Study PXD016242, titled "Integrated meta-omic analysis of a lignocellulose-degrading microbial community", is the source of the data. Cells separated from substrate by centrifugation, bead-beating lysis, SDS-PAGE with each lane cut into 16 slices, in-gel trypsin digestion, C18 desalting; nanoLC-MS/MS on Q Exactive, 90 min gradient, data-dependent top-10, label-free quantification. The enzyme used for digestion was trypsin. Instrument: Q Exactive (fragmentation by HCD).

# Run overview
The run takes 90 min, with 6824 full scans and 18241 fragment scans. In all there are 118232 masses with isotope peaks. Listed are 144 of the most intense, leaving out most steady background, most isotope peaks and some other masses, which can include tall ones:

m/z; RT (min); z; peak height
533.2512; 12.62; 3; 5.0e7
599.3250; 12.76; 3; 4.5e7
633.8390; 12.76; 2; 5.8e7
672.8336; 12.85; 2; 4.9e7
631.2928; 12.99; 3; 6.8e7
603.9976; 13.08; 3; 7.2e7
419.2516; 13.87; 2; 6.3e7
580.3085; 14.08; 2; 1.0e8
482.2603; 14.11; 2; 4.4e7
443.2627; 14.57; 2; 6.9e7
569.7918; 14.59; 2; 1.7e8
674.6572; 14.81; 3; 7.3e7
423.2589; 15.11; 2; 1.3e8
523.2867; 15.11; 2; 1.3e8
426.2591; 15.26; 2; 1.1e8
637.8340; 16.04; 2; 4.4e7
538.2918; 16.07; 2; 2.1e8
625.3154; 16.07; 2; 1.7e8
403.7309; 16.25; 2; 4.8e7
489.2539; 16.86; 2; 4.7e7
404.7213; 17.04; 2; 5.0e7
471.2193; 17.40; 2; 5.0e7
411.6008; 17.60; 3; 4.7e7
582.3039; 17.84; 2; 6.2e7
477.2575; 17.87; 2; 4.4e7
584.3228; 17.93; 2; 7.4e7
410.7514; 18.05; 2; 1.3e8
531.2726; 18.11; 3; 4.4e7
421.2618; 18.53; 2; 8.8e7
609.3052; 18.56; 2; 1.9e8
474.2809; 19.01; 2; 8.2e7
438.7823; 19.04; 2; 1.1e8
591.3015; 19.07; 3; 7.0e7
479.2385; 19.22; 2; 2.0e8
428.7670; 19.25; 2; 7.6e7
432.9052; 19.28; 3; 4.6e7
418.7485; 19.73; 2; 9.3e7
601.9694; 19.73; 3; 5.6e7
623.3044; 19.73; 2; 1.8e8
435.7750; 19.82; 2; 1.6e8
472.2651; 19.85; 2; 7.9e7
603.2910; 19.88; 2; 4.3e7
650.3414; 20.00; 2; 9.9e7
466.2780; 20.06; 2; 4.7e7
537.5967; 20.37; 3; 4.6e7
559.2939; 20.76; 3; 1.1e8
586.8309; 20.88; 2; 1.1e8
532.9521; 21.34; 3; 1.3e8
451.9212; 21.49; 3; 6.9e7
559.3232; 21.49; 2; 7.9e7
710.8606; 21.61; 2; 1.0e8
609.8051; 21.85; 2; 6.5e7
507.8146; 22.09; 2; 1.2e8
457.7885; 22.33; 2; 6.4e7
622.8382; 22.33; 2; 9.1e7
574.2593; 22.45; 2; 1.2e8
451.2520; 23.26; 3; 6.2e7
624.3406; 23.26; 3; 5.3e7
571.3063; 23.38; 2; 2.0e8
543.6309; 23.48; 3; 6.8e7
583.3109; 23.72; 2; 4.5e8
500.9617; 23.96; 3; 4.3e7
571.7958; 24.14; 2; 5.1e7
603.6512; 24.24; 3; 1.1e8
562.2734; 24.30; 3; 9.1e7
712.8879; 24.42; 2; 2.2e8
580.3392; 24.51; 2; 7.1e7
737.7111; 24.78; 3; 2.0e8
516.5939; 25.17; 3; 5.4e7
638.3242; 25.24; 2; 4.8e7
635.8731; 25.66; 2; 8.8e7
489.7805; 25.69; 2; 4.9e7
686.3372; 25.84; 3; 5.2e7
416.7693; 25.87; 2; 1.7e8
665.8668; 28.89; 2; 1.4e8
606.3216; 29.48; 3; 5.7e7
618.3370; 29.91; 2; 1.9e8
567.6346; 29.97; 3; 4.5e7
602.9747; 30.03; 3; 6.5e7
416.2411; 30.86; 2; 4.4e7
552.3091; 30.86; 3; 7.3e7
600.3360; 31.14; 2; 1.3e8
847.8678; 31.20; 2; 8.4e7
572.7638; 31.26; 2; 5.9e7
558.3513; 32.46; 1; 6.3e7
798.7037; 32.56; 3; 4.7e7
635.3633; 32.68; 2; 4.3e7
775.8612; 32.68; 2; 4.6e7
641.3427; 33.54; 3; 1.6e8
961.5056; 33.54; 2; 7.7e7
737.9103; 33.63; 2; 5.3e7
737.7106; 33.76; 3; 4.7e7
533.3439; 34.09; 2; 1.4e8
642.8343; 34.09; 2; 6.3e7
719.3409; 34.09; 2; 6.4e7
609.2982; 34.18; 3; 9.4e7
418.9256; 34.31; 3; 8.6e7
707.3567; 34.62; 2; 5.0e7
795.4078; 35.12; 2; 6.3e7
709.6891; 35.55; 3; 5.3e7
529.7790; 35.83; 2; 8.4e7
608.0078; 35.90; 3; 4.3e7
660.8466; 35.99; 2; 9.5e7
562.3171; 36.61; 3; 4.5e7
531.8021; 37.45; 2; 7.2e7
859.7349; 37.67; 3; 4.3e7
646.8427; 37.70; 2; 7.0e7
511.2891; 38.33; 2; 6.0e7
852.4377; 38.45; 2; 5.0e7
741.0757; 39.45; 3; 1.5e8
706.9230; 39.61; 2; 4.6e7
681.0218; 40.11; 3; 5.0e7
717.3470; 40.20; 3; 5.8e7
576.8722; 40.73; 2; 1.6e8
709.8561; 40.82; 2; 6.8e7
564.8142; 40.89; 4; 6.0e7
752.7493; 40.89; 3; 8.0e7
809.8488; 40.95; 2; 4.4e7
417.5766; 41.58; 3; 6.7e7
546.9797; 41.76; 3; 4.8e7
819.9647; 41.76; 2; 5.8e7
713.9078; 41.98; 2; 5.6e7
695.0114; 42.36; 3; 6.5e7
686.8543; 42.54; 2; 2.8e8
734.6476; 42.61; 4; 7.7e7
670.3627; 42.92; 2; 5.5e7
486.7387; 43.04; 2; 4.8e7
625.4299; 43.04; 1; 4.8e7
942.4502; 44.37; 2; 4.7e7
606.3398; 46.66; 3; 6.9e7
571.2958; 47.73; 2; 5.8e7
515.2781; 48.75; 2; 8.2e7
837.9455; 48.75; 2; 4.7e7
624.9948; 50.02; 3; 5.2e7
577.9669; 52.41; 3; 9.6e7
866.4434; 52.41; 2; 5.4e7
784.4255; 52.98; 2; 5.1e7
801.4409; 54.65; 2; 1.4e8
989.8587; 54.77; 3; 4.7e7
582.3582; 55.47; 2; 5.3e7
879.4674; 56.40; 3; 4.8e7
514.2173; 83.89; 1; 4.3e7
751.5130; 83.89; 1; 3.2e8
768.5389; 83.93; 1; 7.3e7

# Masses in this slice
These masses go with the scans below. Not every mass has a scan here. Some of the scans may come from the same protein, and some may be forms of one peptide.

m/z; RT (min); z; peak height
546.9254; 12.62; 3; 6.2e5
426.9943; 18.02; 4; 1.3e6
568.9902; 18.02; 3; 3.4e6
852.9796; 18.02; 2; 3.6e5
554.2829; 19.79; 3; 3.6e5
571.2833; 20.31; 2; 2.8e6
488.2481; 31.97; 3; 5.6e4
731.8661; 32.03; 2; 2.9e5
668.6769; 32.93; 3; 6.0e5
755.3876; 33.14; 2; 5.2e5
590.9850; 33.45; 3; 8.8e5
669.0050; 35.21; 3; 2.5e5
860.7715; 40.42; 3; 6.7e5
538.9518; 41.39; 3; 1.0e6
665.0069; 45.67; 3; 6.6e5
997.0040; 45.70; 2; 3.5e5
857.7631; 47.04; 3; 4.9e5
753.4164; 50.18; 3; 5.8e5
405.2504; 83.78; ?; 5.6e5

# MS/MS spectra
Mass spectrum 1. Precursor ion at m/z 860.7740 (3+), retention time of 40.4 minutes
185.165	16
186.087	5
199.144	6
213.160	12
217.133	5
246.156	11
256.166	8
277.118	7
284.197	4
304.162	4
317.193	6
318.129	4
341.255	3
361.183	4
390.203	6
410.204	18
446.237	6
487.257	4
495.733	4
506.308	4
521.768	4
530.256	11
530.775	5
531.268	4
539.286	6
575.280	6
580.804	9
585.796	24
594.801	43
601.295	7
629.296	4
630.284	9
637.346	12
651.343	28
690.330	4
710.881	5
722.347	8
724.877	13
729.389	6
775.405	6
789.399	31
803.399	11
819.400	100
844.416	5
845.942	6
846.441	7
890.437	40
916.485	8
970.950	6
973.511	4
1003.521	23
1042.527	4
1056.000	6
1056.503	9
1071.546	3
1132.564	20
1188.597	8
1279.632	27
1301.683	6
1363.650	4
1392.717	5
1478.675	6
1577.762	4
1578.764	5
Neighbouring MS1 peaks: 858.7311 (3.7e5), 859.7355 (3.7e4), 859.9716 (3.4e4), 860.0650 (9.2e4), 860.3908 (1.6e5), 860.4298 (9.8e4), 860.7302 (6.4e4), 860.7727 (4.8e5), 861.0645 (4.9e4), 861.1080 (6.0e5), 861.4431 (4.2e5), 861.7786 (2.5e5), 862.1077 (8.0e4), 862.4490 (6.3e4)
Putative peptide: VVGLHC(cam)HIGSQIFELAPFEEAAR (confidence 99%)
Matched peaks: 199.144 b2; 246.156 y2; 256.166 b3; 277.118 internal FE; 317.193 y3; 390.203 internal IFE; 410.204 y7++; 446.237 y4; 487.257 b9++; 506.308 b5; 521.768 b10-H2O++; 530.775 b10++; 575.280 y5; 585.796 b11-H2O++; 594.801 b11++; 651.343 b12++; 722.347 y6; 724.877 b13++; 775.405 a7; 789.399 b14++; 803.399 b7; 819.400 y7; 845.942 b15++; 846.441 b15++ M+1; 890.437 y8; 916.485 b8; 973.511 b9; 1003.521 y9; 1042.527 b10-H2O; 1132.564 y10; 1188.597 b11; 1279.632 y11; 1301.683 b12; 1392.717 y12

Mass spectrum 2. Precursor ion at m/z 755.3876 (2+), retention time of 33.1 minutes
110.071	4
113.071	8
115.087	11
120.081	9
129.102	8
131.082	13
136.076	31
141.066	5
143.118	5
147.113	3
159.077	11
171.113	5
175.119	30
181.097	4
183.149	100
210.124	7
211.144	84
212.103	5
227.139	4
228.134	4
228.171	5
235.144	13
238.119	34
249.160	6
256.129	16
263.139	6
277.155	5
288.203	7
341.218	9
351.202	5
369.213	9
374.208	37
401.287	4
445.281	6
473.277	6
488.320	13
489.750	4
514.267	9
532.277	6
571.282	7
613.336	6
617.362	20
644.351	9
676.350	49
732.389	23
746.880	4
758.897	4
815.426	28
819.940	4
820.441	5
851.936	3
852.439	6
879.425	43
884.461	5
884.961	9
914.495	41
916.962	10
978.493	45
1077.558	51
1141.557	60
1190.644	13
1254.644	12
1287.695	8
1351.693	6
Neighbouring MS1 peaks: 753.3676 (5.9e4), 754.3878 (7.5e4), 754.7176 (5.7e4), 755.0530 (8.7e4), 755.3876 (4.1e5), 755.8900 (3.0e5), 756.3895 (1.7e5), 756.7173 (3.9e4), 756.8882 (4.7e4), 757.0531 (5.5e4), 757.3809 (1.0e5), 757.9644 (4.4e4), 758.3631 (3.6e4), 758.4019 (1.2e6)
Putative peptide: GTPLYVM(ox)DESLIR (confidence 99%)
Matched peaks: 131.082 a2; 136.076 immonium Y; 141.066 b2-H2O; 159.077 b2; 175.119 y1; 183.149 internal PL-CO; 211.144 internal PL; 228.134 a3; 235.144 internal YV-CO; 238.119 b3-H2O; 249.160 internal LY-CO; 256.129 b3; 263.139 internal YV; 277.155 internal LY; 288.203 y2; 341.218 a4; 351.202 b4-H2O; 369.213 b4; 374.208 internal PLY; 401.287 y3; 473.277 internal PLYV; 488.320 y4; 489.750 y8++; 514.267 b5-H2O; 532.277 b5; 571.282 y9++; 613.336 b6-H2O; 617.362 y5; 644.351 y11-CH4SO++; 676.350 y11++; 732.389 y6; 815.426 y7-CH4SO; 879.425 y7; 914.495 y8-CH4SO; 978.493 y8; 1077.558 y9-CH4SO; 1141.557 y9; 1190.644 y10-CH4SO; 1254.644 y10; 1287.695 y11-CH4SO; 1351.693 y11

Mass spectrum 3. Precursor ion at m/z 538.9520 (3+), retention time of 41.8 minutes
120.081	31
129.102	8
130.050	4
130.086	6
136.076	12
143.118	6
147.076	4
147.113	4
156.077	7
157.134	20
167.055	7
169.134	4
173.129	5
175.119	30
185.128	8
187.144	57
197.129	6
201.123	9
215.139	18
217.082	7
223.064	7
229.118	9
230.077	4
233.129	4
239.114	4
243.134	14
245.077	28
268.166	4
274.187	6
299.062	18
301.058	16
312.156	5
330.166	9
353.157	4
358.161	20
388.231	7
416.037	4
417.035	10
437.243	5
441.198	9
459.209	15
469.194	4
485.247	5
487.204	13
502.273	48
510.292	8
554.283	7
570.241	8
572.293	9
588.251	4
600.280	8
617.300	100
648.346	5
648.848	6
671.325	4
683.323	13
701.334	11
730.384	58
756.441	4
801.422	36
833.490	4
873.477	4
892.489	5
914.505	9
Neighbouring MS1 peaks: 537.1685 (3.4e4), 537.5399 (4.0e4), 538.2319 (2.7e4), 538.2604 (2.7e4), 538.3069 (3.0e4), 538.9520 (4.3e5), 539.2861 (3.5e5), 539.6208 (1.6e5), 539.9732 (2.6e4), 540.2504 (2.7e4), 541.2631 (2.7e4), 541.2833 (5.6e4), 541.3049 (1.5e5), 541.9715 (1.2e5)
Putative peptide: TIDELELAIDNNVR (confidence 99%)
Matched peaks: 157.134 internal LA-CO; 175.119 y1; 185.128 internal LA; 187.144 a2; 197.129 b2-H2O; 201.123 internal ID-CO; 215.139 b2; 217.082 internal DE-CO; 229.118 internal ID; 230.077 internal DN; 243.134 internal EL; 245.077 internal DE; 274.187 y2; 312.156 b3-H2O; 330.166 b3; 358.161 internal IDE; 388.231 y3; 441.198 b4-H2O; 459.209 b4; 485.247 y4-NH3; 487.204 internal DELE; 502.273 y4; 554.283 b5-H2O; 572.293 b5; 617.300 y5; 683.323 b6-H2O; 701.334 b6; 730.384 y6; 801.422 y7; 914.505 y8

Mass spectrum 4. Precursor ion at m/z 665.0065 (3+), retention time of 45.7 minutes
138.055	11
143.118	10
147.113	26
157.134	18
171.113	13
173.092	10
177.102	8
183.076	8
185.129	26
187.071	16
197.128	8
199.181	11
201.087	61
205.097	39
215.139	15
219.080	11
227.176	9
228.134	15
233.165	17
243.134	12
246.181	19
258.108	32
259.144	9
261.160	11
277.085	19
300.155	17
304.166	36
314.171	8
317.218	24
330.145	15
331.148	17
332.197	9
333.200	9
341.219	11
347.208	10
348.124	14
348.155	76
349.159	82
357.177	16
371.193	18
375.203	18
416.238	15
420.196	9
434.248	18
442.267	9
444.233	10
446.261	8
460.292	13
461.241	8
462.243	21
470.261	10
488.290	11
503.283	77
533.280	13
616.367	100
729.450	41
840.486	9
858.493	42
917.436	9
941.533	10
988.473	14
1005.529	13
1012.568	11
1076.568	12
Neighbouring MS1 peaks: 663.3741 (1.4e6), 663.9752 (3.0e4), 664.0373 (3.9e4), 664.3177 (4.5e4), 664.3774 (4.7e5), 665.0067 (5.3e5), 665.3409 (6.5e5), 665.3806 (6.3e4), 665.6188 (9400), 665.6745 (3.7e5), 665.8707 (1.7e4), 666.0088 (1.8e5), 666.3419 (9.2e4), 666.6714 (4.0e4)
Putative peptide: FGVALENGEAM(ox)EIIGEAVK (confidence 99%)
Matched peaks: 147.113 y1; 177.102 a2; 205.097 b2; 228.134 internal GVA; 246.181 y2; 258.108 internal GEA; 300.155 internal IGE; 304.166 b3; 314.171 internal ALE; 317.218 y3; 341.219 internal GVAL; 347.208 a4; 348.124 internal EAM(ox); 357.177 internal LEN; 371.193 internal IGEA; 375.203 b4; 446.261 y4; 460.292 a5; 488.290 b5; 503.283 y5; 616.367 y6; 729.450 y7; 840.486 y8-H2O; 858.493 y8; 917.436 b9; 941.533 y9-CH4SO; 988.473 b10; 1005.529 y9; 1012.568 y10-CH4SO; 1076.568 y10

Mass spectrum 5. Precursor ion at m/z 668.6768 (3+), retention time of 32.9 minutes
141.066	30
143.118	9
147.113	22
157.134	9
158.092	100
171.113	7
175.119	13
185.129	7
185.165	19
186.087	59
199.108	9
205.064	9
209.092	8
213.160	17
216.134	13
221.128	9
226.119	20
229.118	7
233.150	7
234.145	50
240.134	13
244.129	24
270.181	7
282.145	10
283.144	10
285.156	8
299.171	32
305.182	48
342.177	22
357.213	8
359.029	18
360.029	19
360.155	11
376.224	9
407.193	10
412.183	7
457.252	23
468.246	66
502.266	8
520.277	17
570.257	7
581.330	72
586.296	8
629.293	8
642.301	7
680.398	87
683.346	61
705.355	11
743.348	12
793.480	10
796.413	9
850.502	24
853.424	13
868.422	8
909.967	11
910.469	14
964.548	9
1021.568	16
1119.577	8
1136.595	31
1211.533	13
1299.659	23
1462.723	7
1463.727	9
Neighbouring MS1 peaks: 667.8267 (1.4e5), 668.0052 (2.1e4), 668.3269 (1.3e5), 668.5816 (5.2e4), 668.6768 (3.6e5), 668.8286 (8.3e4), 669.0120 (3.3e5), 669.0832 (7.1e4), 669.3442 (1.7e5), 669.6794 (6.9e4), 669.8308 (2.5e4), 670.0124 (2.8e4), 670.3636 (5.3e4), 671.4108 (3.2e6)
Putative peptide: NALDKYYN(deam)GNGLVLYASK (confidence 98%)
Matched peaks: 143.118 internal GL-CO; 147.113 y1; 157.134 internal AL-CO; 158.092 a2; 171.113 internal GL; 185.129 internal AL; 185.165 internal LV-CO; 186.087 b2; 213.160 internal LV; 216.134 y2-H2O; 229.118 internal LD; 234.145 y2; 244.129 internal DK; 270.181 internal GLV; 282.145 b3-NH3; 285.156 internal NGL; 299.171 b3; 305.182 y3; 342.177 internal GNGL; 357.213 internal LDK; 376.224 internal VLY; 407.193 internal DKY; 468.246 y4; 520.277 internal LDKY; 570.257 internal DKYY; 581.330 y5; 680.398 y6; 705.355 b6; 793.480 y7; 850.502 y8; 853.424 y15++; 868.422 b7; 909.967 y16++; 910.469 y16++ M+1; 964.548 y9; 1021.568 y10; 1119.577 y11-NH3; 1136.595 y11; 1211.533 b11; 1299.659 y12; 1462.723 y13; 1463.727 y13 M+1

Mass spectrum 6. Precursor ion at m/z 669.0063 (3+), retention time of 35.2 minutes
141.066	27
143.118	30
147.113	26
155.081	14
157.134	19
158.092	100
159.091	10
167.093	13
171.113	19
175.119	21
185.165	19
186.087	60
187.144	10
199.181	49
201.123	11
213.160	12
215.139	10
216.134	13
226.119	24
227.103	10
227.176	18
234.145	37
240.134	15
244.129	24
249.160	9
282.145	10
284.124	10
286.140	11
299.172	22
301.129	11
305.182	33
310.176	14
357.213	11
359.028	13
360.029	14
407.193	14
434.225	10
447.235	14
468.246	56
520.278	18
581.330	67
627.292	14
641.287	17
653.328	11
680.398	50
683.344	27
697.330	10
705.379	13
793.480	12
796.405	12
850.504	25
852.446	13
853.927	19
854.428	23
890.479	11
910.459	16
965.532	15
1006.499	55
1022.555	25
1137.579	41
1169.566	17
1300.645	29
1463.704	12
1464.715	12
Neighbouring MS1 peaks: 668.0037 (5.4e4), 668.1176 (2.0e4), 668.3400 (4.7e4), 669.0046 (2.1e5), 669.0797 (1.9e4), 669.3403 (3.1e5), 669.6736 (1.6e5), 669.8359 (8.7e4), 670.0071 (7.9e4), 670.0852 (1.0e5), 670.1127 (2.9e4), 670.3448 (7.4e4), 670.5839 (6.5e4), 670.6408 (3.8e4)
Compared with scan 5, this peptide measures about 0.99 Da heavier. The peaks in common include that scan's y1, y2, y3, y4, y5, y6, y7 and y8. Shifted by that mass: that scan's y9 to 965.532, y10 to 1022.555, y11 to 1137.579, y12 to 1300.645, y13 to 1463.704.
Putative peptide: NALDKYYN(deam)GN(deam)GLVLYASK (confidence 99%)
Matched peaks: 143.118 internal GL-CO; 147.113 y1; 158.092 a2; 171.113 internal GL; 185.165 internal LV-CO; 186.087 b2; 213.160 internal LV; 216.134 y2-H2O; 234.145 y2; 244.129 internal DK; 282.145 b3-NH3; 286.140 internal N(deam)GL; 299.172 b3; 305.182 y3; 357.213 internal LDK; 407.193 internal DKY; 468.246 y4; 520.278 internal LDKY; 581.330 y5; 680.398 y6; 793.480 y7; 796.405 y14++; 850.504 y8; 910.459 y16++; 965.532 y9; 1022.555 y10; 1137.579 y11; 1300.645 y12; 1463.704 y13; 1464.715 y13 M+1

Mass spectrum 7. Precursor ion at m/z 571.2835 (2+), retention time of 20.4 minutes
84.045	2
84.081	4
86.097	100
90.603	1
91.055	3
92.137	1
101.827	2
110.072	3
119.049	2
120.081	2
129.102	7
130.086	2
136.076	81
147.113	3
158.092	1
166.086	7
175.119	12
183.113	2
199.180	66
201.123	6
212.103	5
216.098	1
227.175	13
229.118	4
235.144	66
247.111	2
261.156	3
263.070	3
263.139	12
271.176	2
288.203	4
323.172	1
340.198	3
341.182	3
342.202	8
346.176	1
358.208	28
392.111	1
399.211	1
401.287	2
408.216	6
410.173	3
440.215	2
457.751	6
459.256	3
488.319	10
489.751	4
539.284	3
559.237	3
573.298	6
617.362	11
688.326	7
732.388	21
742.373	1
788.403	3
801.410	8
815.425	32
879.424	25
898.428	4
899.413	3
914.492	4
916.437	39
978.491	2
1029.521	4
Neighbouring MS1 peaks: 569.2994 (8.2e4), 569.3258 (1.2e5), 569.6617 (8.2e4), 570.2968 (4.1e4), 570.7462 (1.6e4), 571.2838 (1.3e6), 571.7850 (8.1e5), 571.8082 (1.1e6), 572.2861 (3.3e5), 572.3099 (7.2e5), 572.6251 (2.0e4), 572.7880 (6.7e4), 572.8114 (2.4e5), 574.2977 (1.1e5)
Against scan 2, this peptide measures about 368.21 Da lighter. The peaks in common include scan 2's y2, y3, y4, y5, y6, y7, y8 and y8++.
Putative peptide: YVM(ox)DESLIR (confidence 99%)
Matched peaks: 84.045 immonium E-H2O; 86.097 immonium L/I; 136.076 immonium Y; 158.092 y1-NH3; 175.119 y1; 183.113 internal SL-H2O; 199.180 internal LI-CO; 201.123 internal SL; 227.175 internal LI; 235.144 a2; 247.111 internal VM(ox); 263.070 internal M(ox)D; 263.139 b2; 271.176 y2-NH3; 288.203 y2; 346.176 b3-CH4SO; 392.111 internal M(ox)DE; 401.287 y3; 408.216 y7-CH4SO++; 410.173 b3; 440.215 y7++; 457.751 y8-CH4SO++; 488.319 y4; 489.751 y8++; 539.284 prec-CH4SO++; 617.362 y5; 732.388 y6; 815.425 y7-CH4SO; 879.424 y7; 914.492 y8-CH4SO; 978.491 y8

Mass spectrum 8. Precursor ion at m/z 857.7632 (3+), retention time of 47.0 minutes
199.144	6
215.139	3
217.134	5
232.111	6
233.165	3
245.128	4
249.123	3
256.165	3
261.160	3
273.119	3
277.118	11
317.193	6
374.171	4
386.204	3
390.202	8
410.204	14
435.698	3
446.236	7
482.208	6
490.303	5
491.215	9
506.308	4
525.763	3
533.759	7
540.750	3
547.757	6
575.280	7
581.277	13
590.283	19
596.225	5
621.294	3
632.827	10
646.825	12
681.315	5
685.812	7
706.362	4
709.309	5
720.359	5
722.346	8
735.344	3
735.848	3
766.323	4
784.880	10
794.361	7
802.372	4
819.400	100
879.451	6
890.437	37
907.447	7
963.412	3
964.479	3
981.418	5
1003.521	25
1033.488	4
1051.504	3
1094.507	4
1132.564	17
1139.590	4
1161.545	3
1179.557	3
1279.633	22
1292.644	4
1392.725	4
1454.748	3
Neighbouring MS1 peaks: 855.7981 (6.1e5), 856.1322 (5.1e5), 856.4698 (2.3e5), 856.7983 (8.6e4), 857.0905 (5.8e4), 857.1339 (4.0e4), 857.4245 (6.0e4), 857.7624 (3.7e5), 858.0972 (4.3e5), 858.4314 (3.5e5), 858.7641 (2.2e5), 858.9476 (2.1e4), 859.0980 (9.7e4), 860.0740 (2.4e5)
Against scan 1, this peptide measures about 9.03 Da lighter. Shared peaks include that scan's y6, y7, y7++, y8, y9, y10, y11 and y12. Shifted by that mass, divided by the ion's charge: scan 1's b7 to 794.361, b8 to 907.447, b11 to 1179.557, b11++ to 590.283, b12 to 1292.644.
Putative peptide: VVGLHC(triox)HIGSQIFELAPFEEAAR (confidence 85%)
Matched peaks: 199.144 b2; 217.134 internal PF-CO; 233.165 internal IF-CO; 245.128 internal PF; 249.123 internal FE-CO; 256.165 b3; 261.160 internal IF; 273.119 internal GSQ; 277.118 internal FE; 317.193 y3; 374.171 internal PFE; 386.204 internal IGSQ; 390.202 internal IFE; 410.204 y7++; 446.236 y4; 506.308 b5; 575.280 y5; 581.277 b11-H2O++; 590.283 b11++; 646.825 b12++; 720.359 b13++; 722.346 y6; 784.880 b14++; 794.361 b7; 802.372 y7-NH3; 819.400 y7; 879.451 a8; 890.437 y8; 907.447 b8; 1003.521 y9; 1033.488 y18++; 1051.504 b10; 1132.564 y10; 1161.545 b11-H2O; 1179.557 b11; 1279.633 y11; 1292.644 b12; 1392.725 y12

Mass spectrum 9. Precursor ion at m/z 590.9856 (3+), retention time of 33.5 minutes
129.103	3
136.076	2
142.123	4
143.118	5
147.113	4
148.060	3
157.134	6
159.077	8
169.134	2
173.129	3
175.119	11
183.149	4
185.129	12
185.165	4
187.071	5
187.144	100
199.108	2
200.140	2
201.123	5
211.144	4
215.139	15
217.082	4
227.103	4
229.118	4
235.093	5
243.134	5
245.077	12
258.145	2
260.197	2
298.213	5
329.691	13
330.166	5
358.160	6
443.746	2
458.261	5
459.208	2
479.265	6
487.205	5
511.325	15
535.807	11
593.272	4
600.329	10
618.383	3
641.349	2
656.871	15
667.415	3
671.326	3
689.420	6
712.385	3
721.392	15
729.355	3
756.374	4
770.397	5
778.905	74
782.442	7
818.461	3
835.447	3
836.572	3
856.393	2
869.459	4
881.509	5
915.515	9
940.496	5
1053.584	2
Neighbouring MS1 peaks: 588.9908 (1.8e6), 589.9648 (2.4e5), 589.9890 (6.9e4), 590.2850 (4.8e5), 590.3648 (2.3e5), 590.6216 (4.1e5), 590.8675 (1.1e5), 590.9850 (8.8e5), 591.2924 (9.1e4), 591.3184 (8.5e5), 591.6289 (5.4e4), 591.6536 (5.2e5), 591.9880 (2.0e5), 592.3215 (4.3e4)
Compared with scan 3, this peptide measures about 156.10 Da heavier. Recurring here: scan 3's b2, b3, b4 and y1.
Putative peptide: TIDELELAIDNNVRR (confidence 99%)
Matched peaks: 157.134 internal LA-CO; 175.119 y1; 185.129 internal LA; 187.144 a2; 201.123 internal ID-CO; 215.139 b2; 217.082 internal DE-CO; 229.118 internal ID; 243.134 internal EL; 245.077 internal DE; 298.213 internal LAI; 329.691 y5++; 330.166 b3; 358.160 internal IDE; 443.746 y7++; 459.208 b4; 479.265 y8++; 487.205 internal DELE; 535.807 y9++; 600.329 y10++; 641.349 y5-NH3; 656.871 y11++; 712.385 y12-H2O++; 721.392 y12++; 756.374 y6-NH3; 770.397 y13-NH3++; 778.905 y13++; 835.447 y14++; 869.459 y7-NH3; 940.496 y8-NH3; 1053.584 y9-NH3

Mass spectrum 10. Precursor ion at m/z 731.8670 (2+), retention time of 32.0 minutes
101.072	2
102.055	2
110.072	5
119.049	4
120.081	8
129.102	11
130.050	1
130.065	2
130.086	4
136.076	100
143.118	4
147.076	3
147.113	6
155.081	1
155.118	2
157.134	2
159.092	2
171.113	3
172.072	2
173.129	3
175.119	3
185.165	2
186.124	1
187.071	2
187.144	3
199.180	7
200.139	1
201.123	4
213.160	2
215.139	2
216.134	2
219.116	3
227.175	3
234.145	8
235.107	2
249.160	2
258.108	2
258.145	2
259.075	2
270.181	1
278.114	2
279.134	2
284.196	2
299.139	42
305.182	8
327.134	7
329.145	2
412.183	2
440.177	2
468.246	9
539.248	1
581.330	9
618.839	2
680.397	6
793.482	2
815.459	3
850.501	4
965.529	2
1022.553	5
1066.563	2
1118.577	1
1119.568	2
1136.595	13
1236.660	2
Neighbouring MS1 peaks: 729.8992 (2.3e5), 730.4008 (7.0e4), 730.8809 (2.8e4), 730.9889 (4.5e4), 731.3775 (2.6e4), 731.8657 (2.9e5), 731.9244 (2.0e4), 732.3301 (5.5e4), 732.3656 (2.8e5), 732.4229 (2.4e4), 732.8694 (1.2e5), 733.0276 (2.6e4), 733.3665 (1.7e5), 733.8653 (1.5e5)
Against scan 5, this peptide measures about 541.29 Da lighter. Shared peaks include that scan's y2, y3, y4, y5, y6, y7, y8 and y11. Shifted by that mass: that scan's b7 to 327.134 (b2 here).
Putative peptide: YYNGN(deam)GLVLYASK (confidence 99%)
Matched peaks: 129.102 y1-H2O; 130.086 y1-NH3; 136.076 immonium Y; 143.118 internal GL-CO; 147.113 y1; 171.113 internal GL; 172.072 internal NG; 185.165 internal LV-CO; 213.160 internal LV; 216.134 y2-H2O; 234.145 y2; 235.107 internal YA; 270.181 internal GLV; 278.114 internal YN; 299.139 a2; 305.182 y3; 327.134 b2; 468.246 y4; 581.330 y5; 680.397 y6; 793.482 y7; 850.501 y8; 965.529 y9; 1022.553 y10; 1118.577 y11-H2O; 1119.568 y11-NH3; 1136.595 y11

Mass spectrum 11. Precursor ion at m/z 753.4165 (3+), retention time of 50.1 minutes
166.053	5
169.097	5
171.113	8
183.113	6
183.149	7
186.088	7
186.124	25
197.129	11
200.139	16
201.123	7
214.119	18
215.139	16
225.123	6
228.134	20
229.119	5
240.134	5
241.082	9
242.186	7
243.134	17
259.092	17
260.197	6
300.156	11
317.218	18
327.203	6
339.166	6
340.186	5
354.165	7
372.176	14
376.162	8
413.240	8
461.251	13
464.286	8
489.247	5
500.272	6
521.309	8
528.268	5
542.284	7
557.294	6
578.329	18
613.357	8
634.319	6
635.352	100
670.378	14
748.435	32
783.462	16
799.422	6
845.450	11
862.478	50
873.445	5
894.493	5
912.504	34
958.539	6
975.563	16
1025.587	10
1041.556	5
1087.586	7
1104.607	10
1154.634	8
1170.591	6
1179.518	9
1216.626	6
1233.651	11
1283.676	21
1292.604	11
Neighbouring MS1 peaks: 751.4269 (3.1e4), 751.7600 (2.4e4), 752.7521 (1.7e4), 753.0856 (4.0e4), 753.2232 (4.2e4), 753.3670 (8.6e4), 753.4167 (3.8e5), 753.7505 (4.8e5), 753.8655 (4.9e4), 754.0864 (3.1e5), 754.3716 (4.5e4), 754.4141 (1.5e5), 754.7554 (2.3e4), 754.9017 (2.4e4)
Putative peptide: IKEELGIEIEELNLGGGFGIK (confidence 99%)
Matched peaks: 171.113 internal LG; 200.139 internal LN-CO; 215.139 internal EL-CO; 225.123 internal EL-H2O; 228.134 internal LN; 241.082 internal EE-H2O; 242.186 b2; 243.134 internal EL; 259.092 internal EE; 260.197 y2; 300.156 internal ELG; 317.218 y3; 354.165 internal EEL-H2O; 372.176 internal EEL; 413.240 internal ELGI; 464.286 y4; 500.272 b4; 521.309 y5; 578.329 y6; 613.357 b5; 635.352 y7; 670.378 b6; 748.435 y8; 783.462 b7; 845.450 y9-NH3; 862.478 y9; 894.493 b8-H2O; 912.504 b8; 958.539 y10-NH3; 975.563 y10; 1025.587 b9; 1087.586 y11-NH3; 1104.607 y11; 1154.634 b10; 1216.626 y12-NH3; 1233.651 y12; 1283.676 b11

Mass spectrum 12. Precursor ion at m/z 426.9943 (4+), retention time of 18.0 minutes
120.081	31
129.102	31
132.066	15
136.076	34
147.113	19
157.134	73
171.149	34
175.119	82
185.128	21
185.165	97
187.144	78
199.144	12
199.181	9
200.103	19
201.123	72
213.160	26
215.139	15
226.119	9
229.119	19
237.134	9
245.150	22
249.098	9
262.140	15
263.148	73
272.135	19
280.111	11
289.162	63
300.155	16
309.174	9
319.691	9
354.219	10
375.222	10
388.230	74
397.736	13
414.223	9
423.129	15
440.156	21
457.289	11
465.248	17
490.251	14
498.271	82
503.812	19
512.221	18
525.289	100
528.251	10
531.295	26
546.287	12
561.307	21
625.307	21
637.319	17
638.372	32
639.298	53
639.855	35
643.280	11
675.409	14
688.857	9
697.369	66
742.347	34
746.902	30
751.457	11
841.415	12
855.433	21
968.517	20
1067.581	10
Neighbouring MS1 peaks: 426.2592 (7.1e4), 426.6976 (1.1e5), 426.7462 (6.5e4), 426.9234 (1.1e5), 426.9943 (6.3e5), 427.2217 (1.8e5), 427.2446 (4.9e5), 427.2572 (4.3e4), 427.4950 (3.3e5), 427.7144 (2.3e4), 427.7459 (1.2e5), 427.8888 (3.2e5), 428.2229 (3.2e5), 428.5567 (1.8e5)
Putative peptide: IVVDNRQELLHVNR (confidence 99%)
Matched peaks: 171.149 internal VV-CO; 175.119 y1; 185.165 a2; 199.144 internal VV; 213.160 b2; 237.134 internal HV; 263.148 y4++; 272.135 y2-NH3; 289.162 y2; 319.691 y5++; 388.230 y3; 465.248 y11+++; 498.271 y12+++; 525.289 y4; 528.251 internal NRQE; 531.295 y13+++; 638.372 y5; 639.855 y10++; 688.857 y11-NH3++; 697.369 y11++; 746.902 y12++; 751.457 y6; 1067.581 b9

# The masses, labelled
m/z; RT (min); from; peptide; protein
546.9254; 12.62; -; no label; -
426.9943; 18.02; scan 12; IVVDNRQELLHVNR; lysA
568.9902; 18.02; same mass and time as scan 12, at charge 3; IVVDNRQELLHVNR; lysA
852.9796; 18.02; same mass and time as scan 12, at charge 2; IVVDNRQELLHVNR; lysA
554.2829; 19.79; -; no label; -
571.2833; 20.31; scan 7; YVM(ox)DESLIR; lysA
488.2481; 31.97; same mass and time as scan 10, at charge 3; YYNGN(deam)GLVLYASK; lysA
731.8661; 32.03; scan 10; YYNGN(deam)GLVLYASK; lysA
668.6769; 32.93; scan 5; NALDKYYN(deam)GNGLVLYASK; lysA
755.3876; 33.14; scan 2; GTPLYVM(ox)DESLIR; lysA
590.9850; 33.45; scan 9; TIDELELAIDNNVRR; lysA
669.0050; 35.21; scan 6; NALDKYYN(deam)GN(deam)GLVLYASK; lysA
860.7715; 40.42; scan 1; VVGLHC(cam)HIGSQIFELAPFEEAAR; lysA
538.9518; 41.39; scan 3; TIDELELAIDNNVR; lysA
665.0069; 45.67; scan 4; FGVALENGEAM(ox)EIIGEAVK; lysA
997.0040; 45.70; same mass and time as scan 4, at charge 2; FGVALENGEAM(ox)EIIGEAVK; lysA
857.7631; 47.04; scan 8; VVGLHC(triox)HIGSQIFELAPFEEAAR; lysA
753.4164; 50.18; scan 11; IKEELGIEIEELNLGGGFGIK; lysA
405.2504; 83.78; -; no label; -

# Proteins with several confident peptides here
- Scans 1, 2, 3, 4, 5, 6, 7, 8, 9, 10, 11 and 12: 10 peptides of Diaminopimelate decarboxylase (lysA, A3DD89, Acetivibrio thermocellus). These scans cover residues 30-42, 50-67, 114-142, 178-196, 202-224 and 233-253 of its 437 residues.